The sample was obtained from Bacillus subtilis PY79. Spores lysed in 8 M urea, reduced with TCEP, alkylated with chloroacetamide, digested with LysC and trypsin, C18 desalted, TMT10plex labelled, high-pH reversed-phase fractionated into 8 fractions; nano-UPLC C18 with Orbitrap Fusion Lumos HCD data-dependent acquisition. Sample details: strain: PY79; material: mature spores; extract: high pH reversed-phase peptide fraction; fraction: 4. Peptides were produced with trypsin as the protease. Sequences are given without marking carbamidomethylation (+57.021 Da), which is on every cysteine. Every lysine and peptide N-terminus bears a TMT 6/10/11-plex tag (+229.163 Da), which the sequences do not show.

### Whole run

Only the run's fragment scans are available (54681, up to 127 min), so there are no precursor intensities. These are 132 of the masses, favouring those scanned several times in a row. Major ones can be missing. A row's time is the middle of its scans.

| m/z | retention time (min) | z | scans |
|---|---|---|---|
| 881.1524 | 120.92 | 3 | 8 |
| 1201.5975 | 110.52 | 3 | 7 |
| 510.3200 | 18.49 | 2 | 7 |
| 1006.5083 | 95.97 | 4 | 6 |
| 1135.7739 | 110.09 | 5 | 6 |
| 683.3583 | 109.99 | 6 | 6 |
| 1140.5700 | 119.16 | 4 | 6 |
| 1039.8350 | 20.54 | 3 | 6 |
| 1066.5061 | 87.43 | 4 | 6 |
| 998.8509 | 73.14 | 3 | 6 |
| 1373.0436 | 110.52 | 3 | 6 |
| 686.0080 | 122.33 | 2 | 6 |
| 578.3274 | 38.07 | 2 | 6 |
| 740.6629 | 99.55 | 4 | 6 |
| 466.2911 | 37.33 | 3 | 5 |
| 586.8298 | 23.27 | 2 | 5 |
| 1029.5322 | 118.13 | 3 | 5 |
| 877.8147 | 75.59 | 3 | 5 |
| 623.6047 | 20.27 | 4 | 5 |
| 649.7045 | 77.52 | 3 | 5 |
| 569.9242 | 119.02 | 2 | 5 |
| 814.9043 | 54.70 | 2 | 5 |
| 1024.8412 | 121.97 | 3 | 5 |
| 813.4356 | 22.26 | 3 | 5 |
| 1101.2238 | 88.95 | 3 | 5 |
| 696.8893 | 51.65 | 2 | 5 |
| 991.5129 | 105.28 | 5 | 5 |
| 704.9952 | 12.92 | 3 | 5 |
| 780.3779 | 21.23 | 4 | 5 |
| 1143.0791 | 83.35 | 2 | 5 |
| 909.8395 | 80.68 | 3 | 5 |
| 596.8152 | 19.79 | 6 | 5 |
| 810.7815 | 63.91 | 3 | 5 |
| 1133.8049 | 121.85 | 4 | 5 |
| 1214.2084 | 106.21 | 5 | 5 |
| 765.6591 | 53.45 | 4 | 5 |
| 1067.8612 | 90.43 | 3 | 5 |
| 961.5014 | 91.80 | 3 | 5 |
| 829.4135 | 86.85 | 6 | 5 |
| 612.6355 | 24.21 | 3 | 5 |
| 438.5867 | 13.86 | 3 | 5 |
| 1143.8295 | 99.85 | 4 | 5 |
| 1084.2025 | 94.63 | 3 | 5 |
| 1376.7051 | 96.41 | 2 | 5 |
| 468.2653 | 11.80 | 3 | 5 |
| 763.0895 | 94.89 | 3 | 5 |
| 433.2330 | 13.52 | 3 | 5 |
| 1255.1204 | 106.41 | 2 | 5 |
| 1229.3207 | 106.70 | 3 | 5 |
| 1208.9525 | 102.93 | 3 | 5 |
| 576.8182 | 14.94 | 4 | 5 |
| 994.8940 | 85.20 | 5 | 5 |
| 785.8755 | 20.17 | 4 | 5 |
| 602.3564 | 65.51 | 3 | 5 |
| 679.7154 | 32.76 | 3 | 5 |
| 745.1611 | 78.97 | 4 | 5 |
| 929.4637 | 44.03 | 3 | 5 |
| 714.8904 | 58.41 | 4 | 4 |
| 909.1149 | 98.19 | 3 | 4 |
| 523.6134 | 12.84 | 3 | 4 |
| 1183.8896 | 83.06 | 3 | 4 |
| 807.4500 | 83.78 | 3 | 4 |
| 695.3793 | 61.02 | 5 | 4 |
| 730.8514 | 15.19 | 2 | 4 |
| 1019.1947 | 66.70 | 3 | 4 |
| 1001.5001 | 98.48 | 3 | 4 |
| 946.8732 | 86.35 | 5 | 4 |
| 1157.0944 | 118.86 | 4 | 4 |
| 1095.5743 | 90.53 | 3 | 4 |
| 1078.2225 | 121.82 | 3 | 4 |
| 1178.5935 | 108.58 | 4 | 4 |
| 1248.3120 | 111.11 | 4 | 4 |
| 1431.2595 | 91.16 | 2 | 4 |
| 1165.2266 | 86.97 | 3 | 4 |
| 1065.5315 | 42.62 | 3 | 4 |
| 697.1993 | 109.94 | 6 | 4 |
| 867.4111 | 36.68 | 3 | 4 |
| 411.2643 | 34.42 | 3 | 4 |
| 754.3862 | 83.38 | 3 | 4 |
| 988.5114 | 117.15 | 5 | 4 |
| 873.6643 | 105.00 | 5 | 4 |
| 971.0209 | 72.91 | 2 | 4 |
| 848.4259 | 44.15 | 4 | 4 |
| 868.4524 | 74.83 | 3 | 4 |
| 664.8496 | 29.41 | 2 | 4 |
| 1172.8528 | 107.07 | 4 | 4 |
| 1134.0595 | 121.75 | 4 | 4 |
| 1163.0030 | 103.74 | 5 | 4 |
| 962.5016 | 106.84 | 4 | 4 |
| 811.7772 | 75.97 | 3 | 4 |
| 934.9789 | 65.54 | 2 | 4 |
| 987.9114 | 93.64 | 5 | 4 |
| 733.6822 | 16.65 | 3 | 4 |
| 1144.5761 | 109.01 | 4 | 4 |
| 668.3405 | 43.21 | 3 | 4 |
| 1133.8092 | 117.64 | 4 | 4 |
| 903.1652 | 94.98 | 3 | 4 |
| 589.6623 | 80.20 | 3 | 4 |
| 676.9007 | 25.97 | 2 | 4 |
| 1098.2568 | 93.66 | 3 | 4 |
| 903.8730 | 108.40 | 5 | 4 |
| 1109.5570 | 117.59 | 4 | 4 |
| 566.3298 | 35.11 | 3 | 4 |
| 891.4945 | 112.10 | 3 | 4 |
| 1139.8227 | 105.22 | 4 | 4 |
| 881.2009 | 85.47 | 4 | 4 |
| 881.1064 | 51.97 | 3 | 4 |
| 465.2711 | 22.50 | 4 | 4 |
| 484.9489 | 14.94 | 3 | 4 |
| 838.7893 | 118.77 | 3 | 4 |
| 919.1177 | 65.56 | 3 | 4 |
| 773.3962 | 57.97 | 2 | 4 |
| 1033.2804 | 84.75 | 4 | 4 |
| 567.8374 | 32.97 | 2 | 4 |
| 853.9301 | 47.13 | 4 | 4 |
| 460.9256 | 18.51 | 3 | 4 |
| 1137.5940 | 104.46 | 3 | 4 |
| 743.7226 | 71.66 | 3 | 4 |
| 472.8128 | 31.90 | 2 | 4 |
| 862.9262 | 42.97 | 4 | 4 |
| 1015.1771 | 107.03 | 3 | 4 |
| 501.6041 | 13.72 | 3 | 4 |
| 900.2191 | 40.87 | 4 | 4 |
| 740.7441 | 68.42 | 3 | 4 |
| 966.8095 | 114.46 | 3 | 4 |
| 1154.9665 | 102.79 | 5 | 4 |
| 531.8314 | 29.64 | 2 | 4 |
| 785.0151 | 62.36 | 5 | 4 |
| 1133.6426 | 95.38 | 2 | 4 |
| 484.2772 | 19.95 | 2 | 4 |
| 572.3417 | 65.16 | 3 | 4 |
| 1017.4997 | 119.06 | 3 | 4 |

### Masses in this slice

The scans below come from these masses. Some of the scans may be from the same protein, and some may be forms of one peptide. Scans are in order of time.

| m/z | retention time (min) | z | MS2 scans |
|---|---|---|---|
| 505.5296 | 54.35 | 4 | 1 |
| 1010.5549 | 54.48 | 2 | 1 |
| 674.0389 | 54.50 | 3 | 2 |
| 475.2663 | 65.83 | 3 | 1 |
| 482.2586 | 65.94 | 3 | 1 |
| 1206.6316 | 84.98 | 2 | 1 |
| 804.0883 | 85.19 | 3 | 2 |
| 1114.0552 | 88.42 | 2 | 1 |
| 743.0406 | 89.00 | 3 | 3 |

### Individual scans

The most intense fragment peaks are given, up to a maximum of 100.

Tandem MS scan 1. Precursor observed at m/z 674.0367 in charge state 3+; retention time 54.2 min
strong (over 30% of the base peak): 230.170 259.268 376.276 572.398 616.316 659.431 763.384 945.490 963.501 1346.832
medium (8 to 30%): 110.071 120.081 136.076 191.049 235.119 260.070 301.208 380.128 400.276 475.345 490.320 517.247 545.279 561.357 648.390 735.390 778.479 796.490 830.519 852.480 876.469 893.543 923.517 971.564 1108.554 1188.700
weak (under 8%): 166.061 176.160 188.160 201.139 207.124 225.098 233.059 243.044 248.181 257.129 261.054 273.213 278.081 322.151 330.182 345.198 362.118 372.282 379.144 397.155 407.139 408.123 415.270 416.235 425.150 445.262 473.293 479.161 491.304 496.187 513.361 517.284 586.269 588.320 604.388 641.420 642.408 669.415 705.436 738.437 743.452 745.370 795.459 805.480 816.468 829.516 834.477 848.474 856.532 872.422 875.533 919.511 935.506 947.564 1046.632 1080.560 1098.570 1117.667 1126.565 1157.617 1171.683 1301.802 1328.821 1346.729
Leading candidate: GEEAFISYPHSPVK at M+1
ID confidence: 0.99
Annotation: 376.276 [y1], 475.345 [y2], 572.398 [y3], 659.431 [y4], 796.490 [y5], 893.543 [y6], 416.235 [b2], 545.279 [b3], 616.316 [b4], 763.384 [b5], 876.469 [b6], 963.501 [b7], 1126.565 [b8], 641.420 [y4-H2O], 642.408 [y4-NH3], 778.479 [y5-H2O], 875.533 [y6-H2O], 745.370 [b5-H2O], 945.490 [b7-H2O], 1108.554 [b8-H2O], 517.284 [a3], 588.320 [a4], 735.390 [a5], 848.474 [a6], 935.506 [a7], 1098.570 [a8], 207.124 [internal-PH-CO], 225.098 [internal-HS], 235.119 [internal-PH], 322.151 [internal-PHS], 110.071 [imm. H], 120.081 [imm. F], 136.076 [imm. Y], 230.170 [cleaved tag]

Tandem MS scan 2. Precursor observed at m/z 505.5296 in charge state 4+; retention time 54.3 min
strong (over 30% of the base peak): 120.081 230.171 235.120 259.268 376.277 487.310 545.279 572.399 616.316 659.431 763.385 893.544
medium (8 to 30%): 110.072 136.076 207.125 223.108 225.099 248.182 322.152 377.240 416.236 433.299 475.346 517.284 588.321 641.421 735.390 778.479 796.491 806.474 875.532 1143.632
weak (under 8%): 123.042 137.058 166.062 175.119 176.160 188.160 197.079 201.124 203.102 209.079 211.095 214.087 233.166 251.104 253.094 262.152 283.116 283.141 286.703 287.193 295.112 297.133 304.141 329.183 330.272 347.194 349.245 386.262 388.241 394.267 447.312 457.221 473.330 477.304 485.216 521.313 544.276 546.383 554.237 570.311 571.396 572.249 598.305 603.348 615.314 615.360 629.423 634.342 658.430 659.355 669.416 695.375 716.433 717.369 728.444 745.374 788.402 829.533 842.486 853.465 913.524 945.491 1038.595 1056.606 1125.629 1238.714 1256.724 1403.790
Leading candidate: GEEAFISYPHSPVK
ID confidence: 0.99
Annotation: 376.277 [y1], 475.346 [y2], 572.399 [y3], 286.703 [y3++], 659.431 [y4], 796.491 [y5], 893.544 [y6], 1056.606 [y7], 1143.632 [y8], 1256.724 [y9], 1403.790 [y10], 287.193 [b1], 416.236 [b2], 545.279 [b3], 616.316 [b4], 763.385 [b5], 641.421 [y4-H2O], 778.479 [y5-H2O], 875.532 [y6-H2O], 1038.595 [y7-H2O], 1125.629 [y8-H2O], 1238.714 [y9-H2O], 598.305 [b4-H2O], 745.374 [b5-H2O], 945.491 [b7-H2O], 388.241 [a2], 517.284 [a3], 588.321 [a4], 735.390 [a5], 201.124 [internal-IS], 207.125 [internal-PH-CO], 223.108 [internal-SY-CO], 225.099 [internal-HS], 235.120 [internal-PH], 251.104 [internal-SY], 304.141 [internal-PHS-H2O], 322.152 [internal-PHS], 485.216 [internal-SYPH], 110.072 [imm. H], 120.081 [imm. F], 136.076 [imm. Y], 230.171 [cleaved tag]

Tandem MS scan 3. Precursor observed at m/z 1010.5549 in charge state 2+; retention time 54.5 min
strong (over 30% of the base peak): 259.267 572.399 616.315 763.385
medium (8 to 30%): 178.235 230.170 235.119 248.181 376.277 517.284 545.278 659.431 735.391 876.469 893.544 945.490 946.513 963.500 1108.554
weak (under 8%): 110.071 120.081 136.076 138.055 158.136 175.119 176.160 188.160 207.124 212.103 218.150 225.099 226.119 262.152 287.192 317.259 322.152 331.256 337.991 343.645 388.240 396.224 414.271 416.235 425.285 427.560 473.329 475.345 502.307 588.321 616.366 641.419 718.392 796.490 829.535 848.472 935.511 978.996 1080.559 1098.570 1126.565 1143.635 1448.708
Leading candidate: GEEAFISYPHSPVK at M+1
ID confidence: 0.99
Annotation: 376.277 [y1], 475.345 [y2], 572.399 [y3], 659.431 [y4], 796.490 [y5], 893.544 [y6], 1143.635 [y8], 287.192 [b1], 416.235 [b2], 545.278 [b3], 616.315 [b4], 763.385 [b5], 876.469 [b6], 963.500 [b7], 1126.565 [b8], 641.419 [y4-H2O], 945.490 [b7-H2O], 1108.554 [b8-H2O], 388.240 [a2], 517.284 [a3], 588.321 [a4], 735.391 [a5], 848.472 [a6], 935.511 [a7], 1098.570 [a8], 207.124 [internal-PH-CO], 225.099 [internal-HS], 235.119 [internal-PH], 322.152 [internal-PHS], 110.071 [imm. H], 120.081 [imm. F], 136.076 [imm. Y], 230.170 [cleaved tag]

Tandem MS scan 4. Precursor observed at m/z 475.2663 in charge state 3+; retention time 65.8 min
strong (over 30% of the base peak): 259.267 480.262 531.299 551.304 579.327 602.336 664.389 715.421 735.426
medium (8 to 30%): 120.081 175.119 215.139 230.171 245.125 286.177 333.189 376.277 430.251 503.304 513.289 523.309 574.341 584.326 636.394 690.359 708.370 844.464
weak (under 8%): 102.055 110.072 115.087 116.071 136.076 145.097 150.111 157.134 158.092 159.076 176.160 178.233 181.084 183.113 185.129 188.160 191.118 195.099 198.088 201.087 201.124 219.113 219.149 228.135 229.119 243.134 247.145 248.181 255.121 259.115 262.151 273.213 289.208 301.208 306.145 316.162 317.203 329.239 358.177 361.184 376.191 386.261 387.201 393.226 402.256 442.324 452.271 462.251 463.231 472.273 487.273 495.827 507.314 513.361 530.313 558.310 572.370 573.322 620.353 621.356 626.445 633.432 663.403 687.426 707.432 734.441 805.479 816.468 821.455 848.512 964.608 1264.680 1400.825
Leading candidate: AETALEVFASR at M+1
ID confidence: 0.99
Annotation: 175.119 [y1], 262.151 [y2], 333.189 [y3], 480.262 [y4], 579.327 [y5], 708.370 [y6], 821.455 [y7], 301.208 [b1], 430.251 [b2], 531.299 [b3], 602.336 [b4], 715.421 [b5], 844.464 [b6], 158.092 [y1-NH3], 245.125 [y2-NH3], 316.162 [y3-NH3], 462.251 [y4-H2O], 463.231 [y4-NH3], 690.359 [y6-H2O], 513.289 [b3-H2O], 584.326 [b4-H2O], 273.213 [a1], 402.256 [a2], 503.304 [a3], 574.341 [a4], 687.426 [a5], 816.468 [a6], 157.134 [internal-AL-CO], 159.076 [internal-AS], 185.129 [internal-AL], 191.118 [internal-FA-CO], 201.124 [internal-EV-CO], 215.139 [internal-LE-CO], 219.113 [internal-FA], 219.149 [internal-VF-CO], 229.119 [internal-EV], 243.134 [internal-LE], 247.145 [internal-VF], 286.177 [internal-TAL], 306.145 [internal-FAS], 358.177 [internal-EVF-H2O], 376.191 [internal-EVF], 102.055 [imm. E], 120.081 [imm. F], 230.171 [cleaved tag]

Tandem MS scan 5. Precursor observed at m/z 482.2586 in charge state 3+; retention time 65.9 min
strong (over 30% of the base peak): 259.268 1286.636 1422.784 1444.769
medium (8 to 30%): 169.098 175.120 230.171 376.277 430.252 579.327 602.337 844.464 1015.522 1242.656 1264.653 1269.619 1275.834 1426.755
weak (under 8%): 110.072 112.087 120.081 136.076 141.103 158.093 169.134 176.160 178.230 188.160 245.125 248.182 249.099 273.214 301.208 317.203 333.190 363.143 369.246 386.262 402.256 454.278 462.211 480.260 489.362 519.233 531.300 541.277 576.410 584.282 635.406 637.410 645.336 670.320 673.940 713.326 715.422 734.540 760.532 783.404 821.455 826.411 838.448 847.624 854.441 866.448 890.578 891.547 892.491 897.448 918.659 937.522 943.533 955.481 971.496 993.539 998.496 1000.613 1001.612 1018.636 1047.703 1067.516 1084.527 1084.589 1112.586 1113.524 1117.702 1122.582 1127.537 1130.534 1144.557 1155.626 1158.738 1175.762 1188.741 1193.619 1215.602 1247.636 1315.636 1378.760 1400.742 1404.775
Leading candidate: AETALEVFASR with a sodium ion in place of a proton (+21.982 Da) (unlocalised)
ID confidence: 0.90
Annotation: 175.120 [y1], 333.190 [y3], 480.260 [y4], 579.327 [y5], 1015.522 [y9], 1144.557 [y10], 301.208 [b1], 430.252 [b2], 531.300 [b3], 602.337 [b4], 715.422 [b5], 866.448 [b6], 1112.586 [b8], 158.093 [y1-NH3], 245.125 [y2-NH3], 713.326 [y6-NH3], 826.411 [y7-NH3], 897.448 [y8-NH3], 998.496 [y9-NH3], 1127.537 [y10-NH3], 273.214 [a1], 402.256 [a2], 838.448 [a6], 1084.589 [a8], 1444.769 [precursor], 112.087 [imm. R-NH3], 120.081 [imm. F], 230.171 [cleaved tag]

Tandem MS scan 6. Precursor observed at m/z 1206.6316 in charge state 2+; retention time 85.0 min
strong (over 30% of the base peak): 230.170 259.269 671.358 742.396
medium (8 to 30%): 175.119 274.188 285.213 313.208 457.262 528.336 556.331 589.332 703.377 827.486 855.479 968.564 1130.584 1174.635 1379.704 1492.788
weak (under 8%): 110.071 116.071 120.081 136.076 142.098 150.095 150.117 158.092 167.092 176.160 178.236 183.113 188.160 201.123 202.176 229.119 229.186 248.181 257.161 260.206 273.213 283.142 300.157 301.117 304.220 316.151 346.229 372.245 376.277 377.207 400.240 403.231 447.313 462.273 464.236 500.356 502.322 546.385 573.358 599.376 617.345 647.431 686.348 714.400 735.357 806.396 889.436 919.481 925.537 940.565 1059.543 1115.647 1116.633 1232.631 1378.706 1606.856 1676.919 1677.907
Leading candidate: M(ox)SGVDAIIFTAGIGENSVEVR at M+2
ID confidence: 0.99
Annotation: 175.119 [y1], 274.188 [y2], 403.231 [y3], 589.332 [y5], 703.377 [y6], 889.436 [y8], 1059.543 [y10], 1130.584 [y11], 1378.706 [y13], 377.207 [b1], 464.236 [b2], 735.357 [b5], 806.396 [b6], 919.481 [b7], 158.092 [y1-NH3], 257.161 [y2-NH3], 686.348 [y6-NH3], 400.240 [b2-CH4SO], 457.262 [b3-CH4SO], 556.331 [b4-CH4SO], 671.358 [b5-CH4SO], 742.396 [b6-CH4SO], 855.479 [b7-CH4SO], 968.564 [b8-CH4SO], 120.081 [imm. F], 230.170 [cleaved tag], 1379.704 [y13 isotope]

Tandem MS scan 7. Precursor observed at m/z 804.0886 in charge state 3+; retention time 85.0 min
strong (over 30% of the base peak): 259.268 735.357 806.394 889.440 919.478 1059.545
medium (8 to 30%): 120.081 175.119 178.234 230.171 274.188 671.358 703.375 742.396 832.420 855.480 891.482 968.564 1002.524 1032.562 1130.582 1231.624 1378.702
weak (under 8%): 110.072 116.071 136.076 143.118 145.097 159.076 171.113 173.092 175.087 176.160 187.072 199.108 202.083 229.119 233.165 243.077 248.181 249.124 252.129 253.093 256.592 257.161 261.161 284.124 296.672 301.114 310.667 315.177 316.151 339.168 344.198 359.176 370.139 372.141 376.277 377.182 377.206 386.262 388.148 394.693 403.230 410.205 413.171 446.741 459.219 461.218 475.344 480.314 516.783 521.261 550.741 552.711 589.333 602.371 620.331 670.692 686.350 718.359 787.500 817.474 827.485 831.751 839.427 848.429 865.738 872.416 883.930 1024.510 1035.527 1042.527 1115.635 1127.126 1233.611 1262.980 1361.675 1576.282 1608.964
Leading candidate: M(ox)SGVDAIIFTAGIGENSVEVR
ID confidence: 0.99
Annotation: 175.119 [y1], 274.188 [y2], 403.230 [y3], 589.333 [y5], 703.375 [y6], 832.420 [y7], 889.440 [y8], 1002.524 [y9], 1059.545 [y10], 1130.582 [y11], 1231.624 [y12], 1378.702 [y13], 377.206 [b1], 521.261 [b3], 620.331 [b4], 735.357 [b5], 806.394 [b6], 919.478 [b7], 1032.562 [b8], 257.161 [y2-NH3], 686.350 [y6-NH3], 872.416 [y8-NH3], 1042.527 [y10-NH3], 1361.675 [y13-NH3], 671.358 [b5-CH4SO], 742.396 [b6-CH4SO], 855.480 [b7-CH4SO], 968.564 [b8-CH4SO], 1115.635 [b9-CH4SO], 891.482 [a7], 143.118 [internal-GI-CO], 145.097 [internal-TA-CO], 159.076 [internal-DA-CO], 171.113 [internal-GI], 173.092 [internal-TA], 187.072 [internal-DA], 202.083 [internal-NS], 229.119 [internal-VE], 233.165 [internal-IF-CO], 249.124 [internal-FT], 261.161 [internal-IF], 301.114 [internal-GEN], 316.151 [internal-SVE], 377.182 [internal-FTAG], 388.148 [internal-GENS], 120.081 [imm. F], 230.171 [cleaved tag]

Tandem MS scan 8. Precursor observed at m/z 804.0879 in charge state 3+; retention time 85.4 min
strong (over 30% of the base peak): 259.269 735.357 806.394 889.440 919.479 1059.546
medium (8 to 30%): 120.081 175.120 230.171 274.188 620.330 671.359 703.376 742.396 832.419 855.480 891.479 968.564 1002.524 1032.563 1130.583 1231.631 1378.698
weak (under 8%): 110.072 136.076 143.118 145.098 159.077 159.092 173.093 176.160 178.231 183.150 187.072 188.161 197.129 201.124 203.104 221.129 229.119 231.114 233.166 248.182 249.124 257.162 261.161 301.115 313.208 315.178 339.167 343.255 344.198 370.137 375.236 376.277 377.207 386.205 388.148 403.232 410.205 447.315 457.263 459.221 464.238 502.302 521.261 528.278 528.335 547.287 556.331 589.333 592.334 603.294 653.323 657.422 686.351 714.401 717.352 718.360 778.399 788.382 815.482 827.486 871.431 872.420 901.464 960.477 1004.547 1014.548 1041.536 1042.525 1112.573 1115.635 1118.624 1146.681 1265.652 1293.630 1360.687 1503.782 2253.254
Same precursor as scan 7 and at about the same time. Shared peaks include that scan's y6, y7, y8, y9, y10, y11, y12 and y13.
Leading candidate: M(ox)SGVDAIIFTAGIGENSVEVR
ID confidence: 0.99
Annotation: 175.120 [y1], 274.188 [y2], 403.232 [y3], 502.302 [y4], 589.333 [y5], 703.376 [y6], 832.419 [y7], 889.440 [y8], 1002.524 [y9], 1059.546 [y10], 1130.583 [y11], 1231.631 [y12], 1378.698 [y13], 377.207 [b1], 464.238 [b2], 521.261 [b3], 620.330 [b4], 735.357 [b5], 806.394 [b6], 919.479 [b7], 1032.563 [b8], 257.162 [y2-NH3], 386.205 [y3-NH3], 686.351 [y6-NH3], 871.431 [y8-H2O], 872.420 [y8-NH3], 1041.536 [y10-H2O], 1042.525 [y10-NH3], 1112.573 [y11-H2O], 1360.687 [y13-H2O], 457.263 [b3-CH4SO], 556.331 [b4-CH4SO], 671.359 [b5-CH4SO], 717.352 [b5-H2O], 742.396 [b6-CH4SO], 788.382 [b6-H2O], 855.480 [b7-CH4SO], 901.464 [b7-H2O], 968.564 [b8-CH4SO], 1014.548 [b8-H2O], 1115.635 [b9-CH4SO], 592.334 [a4], 778.399 [a6], 891.479 [a7], 145.098 [internal-TA-CO], 159.077 [internal-DA-CO], 173.093 [internal-TA], 187.072 [internal-DA], 201.124 [internal-VE-CO], 221.129 [internal-FT-CO], 229.119 [internal-VE], 231.114 [internal-FT-H2O], 233.166 [internal-IF-CO], 249.124 [internal-FT], 261.161 [internal-IF], 301.115 [internal-GEN], 388.148 [internal-GENS], 120.081 [imm. F], 230.171 [cleaved tag]

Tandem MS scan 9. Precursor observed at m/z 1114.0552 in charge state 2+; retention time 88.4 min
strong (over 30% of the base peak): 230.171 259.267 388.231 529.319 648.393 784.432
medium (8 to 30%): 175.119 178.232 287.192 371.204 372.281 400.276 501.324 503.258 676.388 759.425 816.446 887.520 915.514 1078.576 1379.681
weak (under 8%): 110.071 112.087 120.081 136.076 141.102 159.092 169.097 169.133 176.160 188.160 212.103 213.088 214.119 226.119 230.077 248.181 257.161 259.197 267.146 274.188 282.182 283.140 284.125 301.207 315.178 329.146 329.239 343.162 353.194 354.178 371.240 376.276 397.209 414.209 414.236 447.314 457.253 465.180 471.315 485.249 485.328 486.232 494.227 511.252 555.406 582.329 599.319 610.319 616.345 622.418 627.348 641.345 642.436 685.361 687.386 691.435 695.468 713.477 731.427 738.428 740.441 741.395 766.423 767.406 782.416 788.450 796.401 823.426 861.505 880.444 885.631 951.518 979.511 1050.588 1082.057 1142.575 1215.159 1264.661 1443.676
Leading candidate: GLEFM(ox)GVYWDPALN(deam)NVR
ID confidence: 0.99
Annotation: 175.119 [y1], 274.188 [y2], 388.231 [y3], 503.258 [y4], 616.345 [y5], 687.386 [y6], 784.432 [y7], 287.192 [b1], 400.276 [b2], 529.319 [b3], 676.388 [b4], 823.426 [b5], 880.444 [b6], 979.511 [b7], 1142.575 [b8], 1443.676 [b10], 257.161 [y2-NH3], 371.204 [y3-NH3], 485.249 [y4-H2O], 486.232 [y4-NH3], 599.319 [y5-NH3], 767.406 [y7-NH3], 759.425 [b5-CH4SO], 816.446 [b6-CH4SO], 915.514 [b7-CH4SO], 1078.576 [b8-CH4SO], 1264.661 [b9-CH4SO], 1379.681 [b10-CH4SO], 259.197 [a1], 372.281 [a2], 501.324 [a3], 648.393 [a4], 951.518 [a7], 1082.057 [precursor-CH4SO++], 141.102 [internal-PA-CO], 169.097 [internal-PA], 213.088 [internal-DP], 214.119 [internal-NV], 230.077 [internal-N(deam)N], 282.182 [internal-PAL], 284.125 [internal-DPA], 329.146 [internal-N(deam)NV], 343.162 [internal-LN(deam)N], 397.209 [internal-DPAL], 465.180 [internal-YWD], 511.252 [internal-PALN(deam)N], 610.319 [internal-PALN(deam)NV], 112.087 [imm. R-NH3], 120.081 [imm. F], 136.076 [imm. Y], 159.092 [imm. W], 230.171 [cleaved tag]

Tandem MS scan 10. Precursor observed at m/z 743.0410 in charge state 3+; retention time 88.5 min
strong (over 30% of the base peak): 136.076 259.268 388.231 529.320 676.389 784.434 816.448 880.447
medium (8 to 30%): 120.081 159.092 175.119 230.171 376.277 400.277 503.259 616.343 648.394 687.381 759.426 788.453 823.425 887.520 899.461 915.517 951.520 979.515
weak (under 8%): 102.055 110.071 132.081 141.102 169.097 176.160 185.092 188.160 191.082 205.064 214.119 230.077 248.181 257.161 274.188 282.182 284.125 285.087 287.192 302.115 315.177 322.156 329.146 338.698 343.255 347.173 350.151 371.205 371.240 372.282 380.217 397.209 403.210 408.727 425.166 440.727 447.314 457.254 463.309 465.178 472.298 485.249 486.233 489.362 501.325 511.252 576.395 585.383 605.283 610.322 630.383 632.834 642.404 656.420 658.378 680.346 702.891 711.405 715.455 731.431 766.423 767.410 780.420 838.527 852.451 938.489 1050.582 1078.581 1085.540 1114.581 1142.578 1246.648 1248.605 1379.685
The same neutral mass as scan 9, at another charge and at about the same time. The peaks in common include that scan's b8, y1, y2, y3, y4, y5, y6 and y7.
Leading candidate: GLEFM(ox)GVYWDPALN(deam)NVR
ID confidence: 0.99
Annotation: 175.119 [y1], 274.188 [y2], 388.231 [y3], 503.259 [y4], 616.343 [y5], 687.381 [y6], 784.434 [y7], 899.461 [y8], 1085.540 [y9], 1248.605 [y10], 287.192 [b1], 400.277 [b2], 529.320 [b3], 676.389 [b4], 823.425 [b5], 880.447 [b6], 979.515 [b7], 1142.578 [b8], 257.161 [y2-NH3], 371.205 [y3-NH3], 485.249 [y4-H2O], 486.233 [y4-NH3], 767.410 [y7-NH3], 658.378 [b4-H2O], 759.426 [b5-CH4SO], 816.448 [b6-CH4SO], 915.517 [b7-CH4SO], 1078.581 [b8-CH4SO], 1379.685 [b10-CH4SO], 372.282 [a2], 501.325 [a3], 648.394 [a4], 852.451 [a6], 951.520 [a7], 1114.581 [a8], 141.102 [internal-PA-CO], 169.097 [internal-PA], 205.064 [internal-M(ox)G], 214.119 [internal-NV], 230.077 [internal-N(deam)N], 282.182 [internal-PAL], 284.125 [internal-DPA], 302.115 [internal-WD], 322.156 [internal-YW-CO], 329.146 [internal-N(deam)NV], 350.151 [internal-YW], 397.209 [internal-DPAL], 465.178 [internal-YWD], 511.252 [internal-PALN(deam)N], 610.322 [internal-PALN(deam)NV], 102.055 [imm. E], 120.081 [imm. F], 136.076 [imm. Y], 159.092 [imm. W], 230.171 [cleaved tag]

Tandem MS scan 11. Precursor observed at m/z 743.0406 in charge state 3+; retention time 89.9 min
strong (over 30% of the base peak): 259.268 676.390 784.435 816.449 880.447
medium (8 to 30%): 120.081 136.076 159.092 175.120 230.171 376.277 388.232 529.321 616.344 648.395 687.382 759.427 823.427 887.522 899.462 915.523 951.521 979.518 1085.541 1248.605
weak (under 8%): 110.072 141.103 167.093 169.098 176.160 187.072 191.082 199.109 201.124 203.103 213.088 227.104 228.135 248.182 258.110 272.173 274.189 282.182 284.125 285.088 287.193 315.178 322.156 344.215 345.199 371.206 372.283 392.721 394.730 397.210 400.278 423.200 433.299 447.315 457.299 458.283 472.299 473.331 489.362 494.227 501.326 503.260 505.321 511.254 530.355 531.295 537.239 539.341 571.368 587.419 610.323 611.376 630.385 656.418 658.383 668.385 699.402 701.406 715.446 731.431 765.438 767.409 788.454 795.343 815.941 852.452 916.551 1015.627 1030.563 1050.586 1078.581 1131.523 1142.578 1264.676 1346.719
The same precursor as scan 10. The peaks in common include that scan's y3, y4, y5, y6, y7, y8, y9 and y10.
Leading candidate: GLEFM(ox)GVYWDPALN(deam)NVR
ID confidence: 0.99
Annotation: 175.120 [y1], 274.189 [y2], 388.232 [y3], 503.260 [y4], 616.344 [y5], 687.382 [y6], 784.435 [y7], 392.721 [y7++], 899.462 [y8], 1085.541 [y9], 1248.605 [y10], 287.193 [b1], 400.278 [b2], 529.321 [b3], 676.390 [b4], 823.427 [b5], 880.447 [b6], 979.518 [b7], 1142.578 [b8], 371.206 [y3-NH3], 767.409 [y7-NH3], 658.383 [b4-H2O], 759.427 [b5-CH4SO], 816.449 [b6-CH4SO], 915.523 [b7-CH4SO], 1078.581 [b8-CH4SO], 372.283 [a2], 501.326 [a3], 648.395 [a4], 852.452 [a6], 951.521 [a7], 141.103 [internal-PA-CO], 169.098 [internal-PA], 213.088 [internal-DP], 282.182 [internal-PAL], 284.125 [internal-DPA], 397.210 [internal-DPAL], 511.254 [internal-PALN(deam)N], 537.239 [internal-LEFM(ox)], 610.323 [internal-PALN(deam)NV], 120.081 [imm. F], 136.076 [imm. Y], 159.092 [imm. W], 230.171 [cleaved tag]

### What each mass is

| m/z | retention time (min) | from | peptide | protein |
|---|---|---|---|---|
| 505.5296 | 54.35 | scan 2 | GEEAFISYPHSPVK | ackA |
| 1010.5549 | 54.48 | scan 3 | GEEAFISYPHSPVK at M+1 | ackA |
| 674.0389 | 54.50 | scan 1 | GEEAFISYPHSPVK at M+1 | ackA |
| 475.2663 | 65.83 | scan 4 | AETALEVFASR at M+1 | ackA |
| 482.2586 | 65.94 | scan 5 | AETALEVFASR with a sodium ion in place of a proton (+21.982 Da) (unlocalised) | ackA |
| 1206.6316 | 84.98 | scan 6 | M(ox)SGVDAIIFTAGIGENSVEVR at M+2 | ackA |
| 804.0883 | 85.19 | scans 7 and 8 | M(ox)SGVDAIIFTAGIGENSVEVR | ackA |
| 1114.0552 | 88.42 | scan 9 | GLEFM(ox)GVYWDPALN(deam)NVR | ackA |
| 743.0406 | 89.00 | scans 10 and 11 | GLEFM(ox)GVYWDPALN(deam)NVR | ackA |

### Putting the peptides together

- Scans 1, 2, 3, 4, 5, 6, 7, 8, 9, 10 and 11: 4 peptides of Acetate kinase (ackA, P37877). These scans cover residues 296-306, 318-338 and 344-374 of its 395 residues.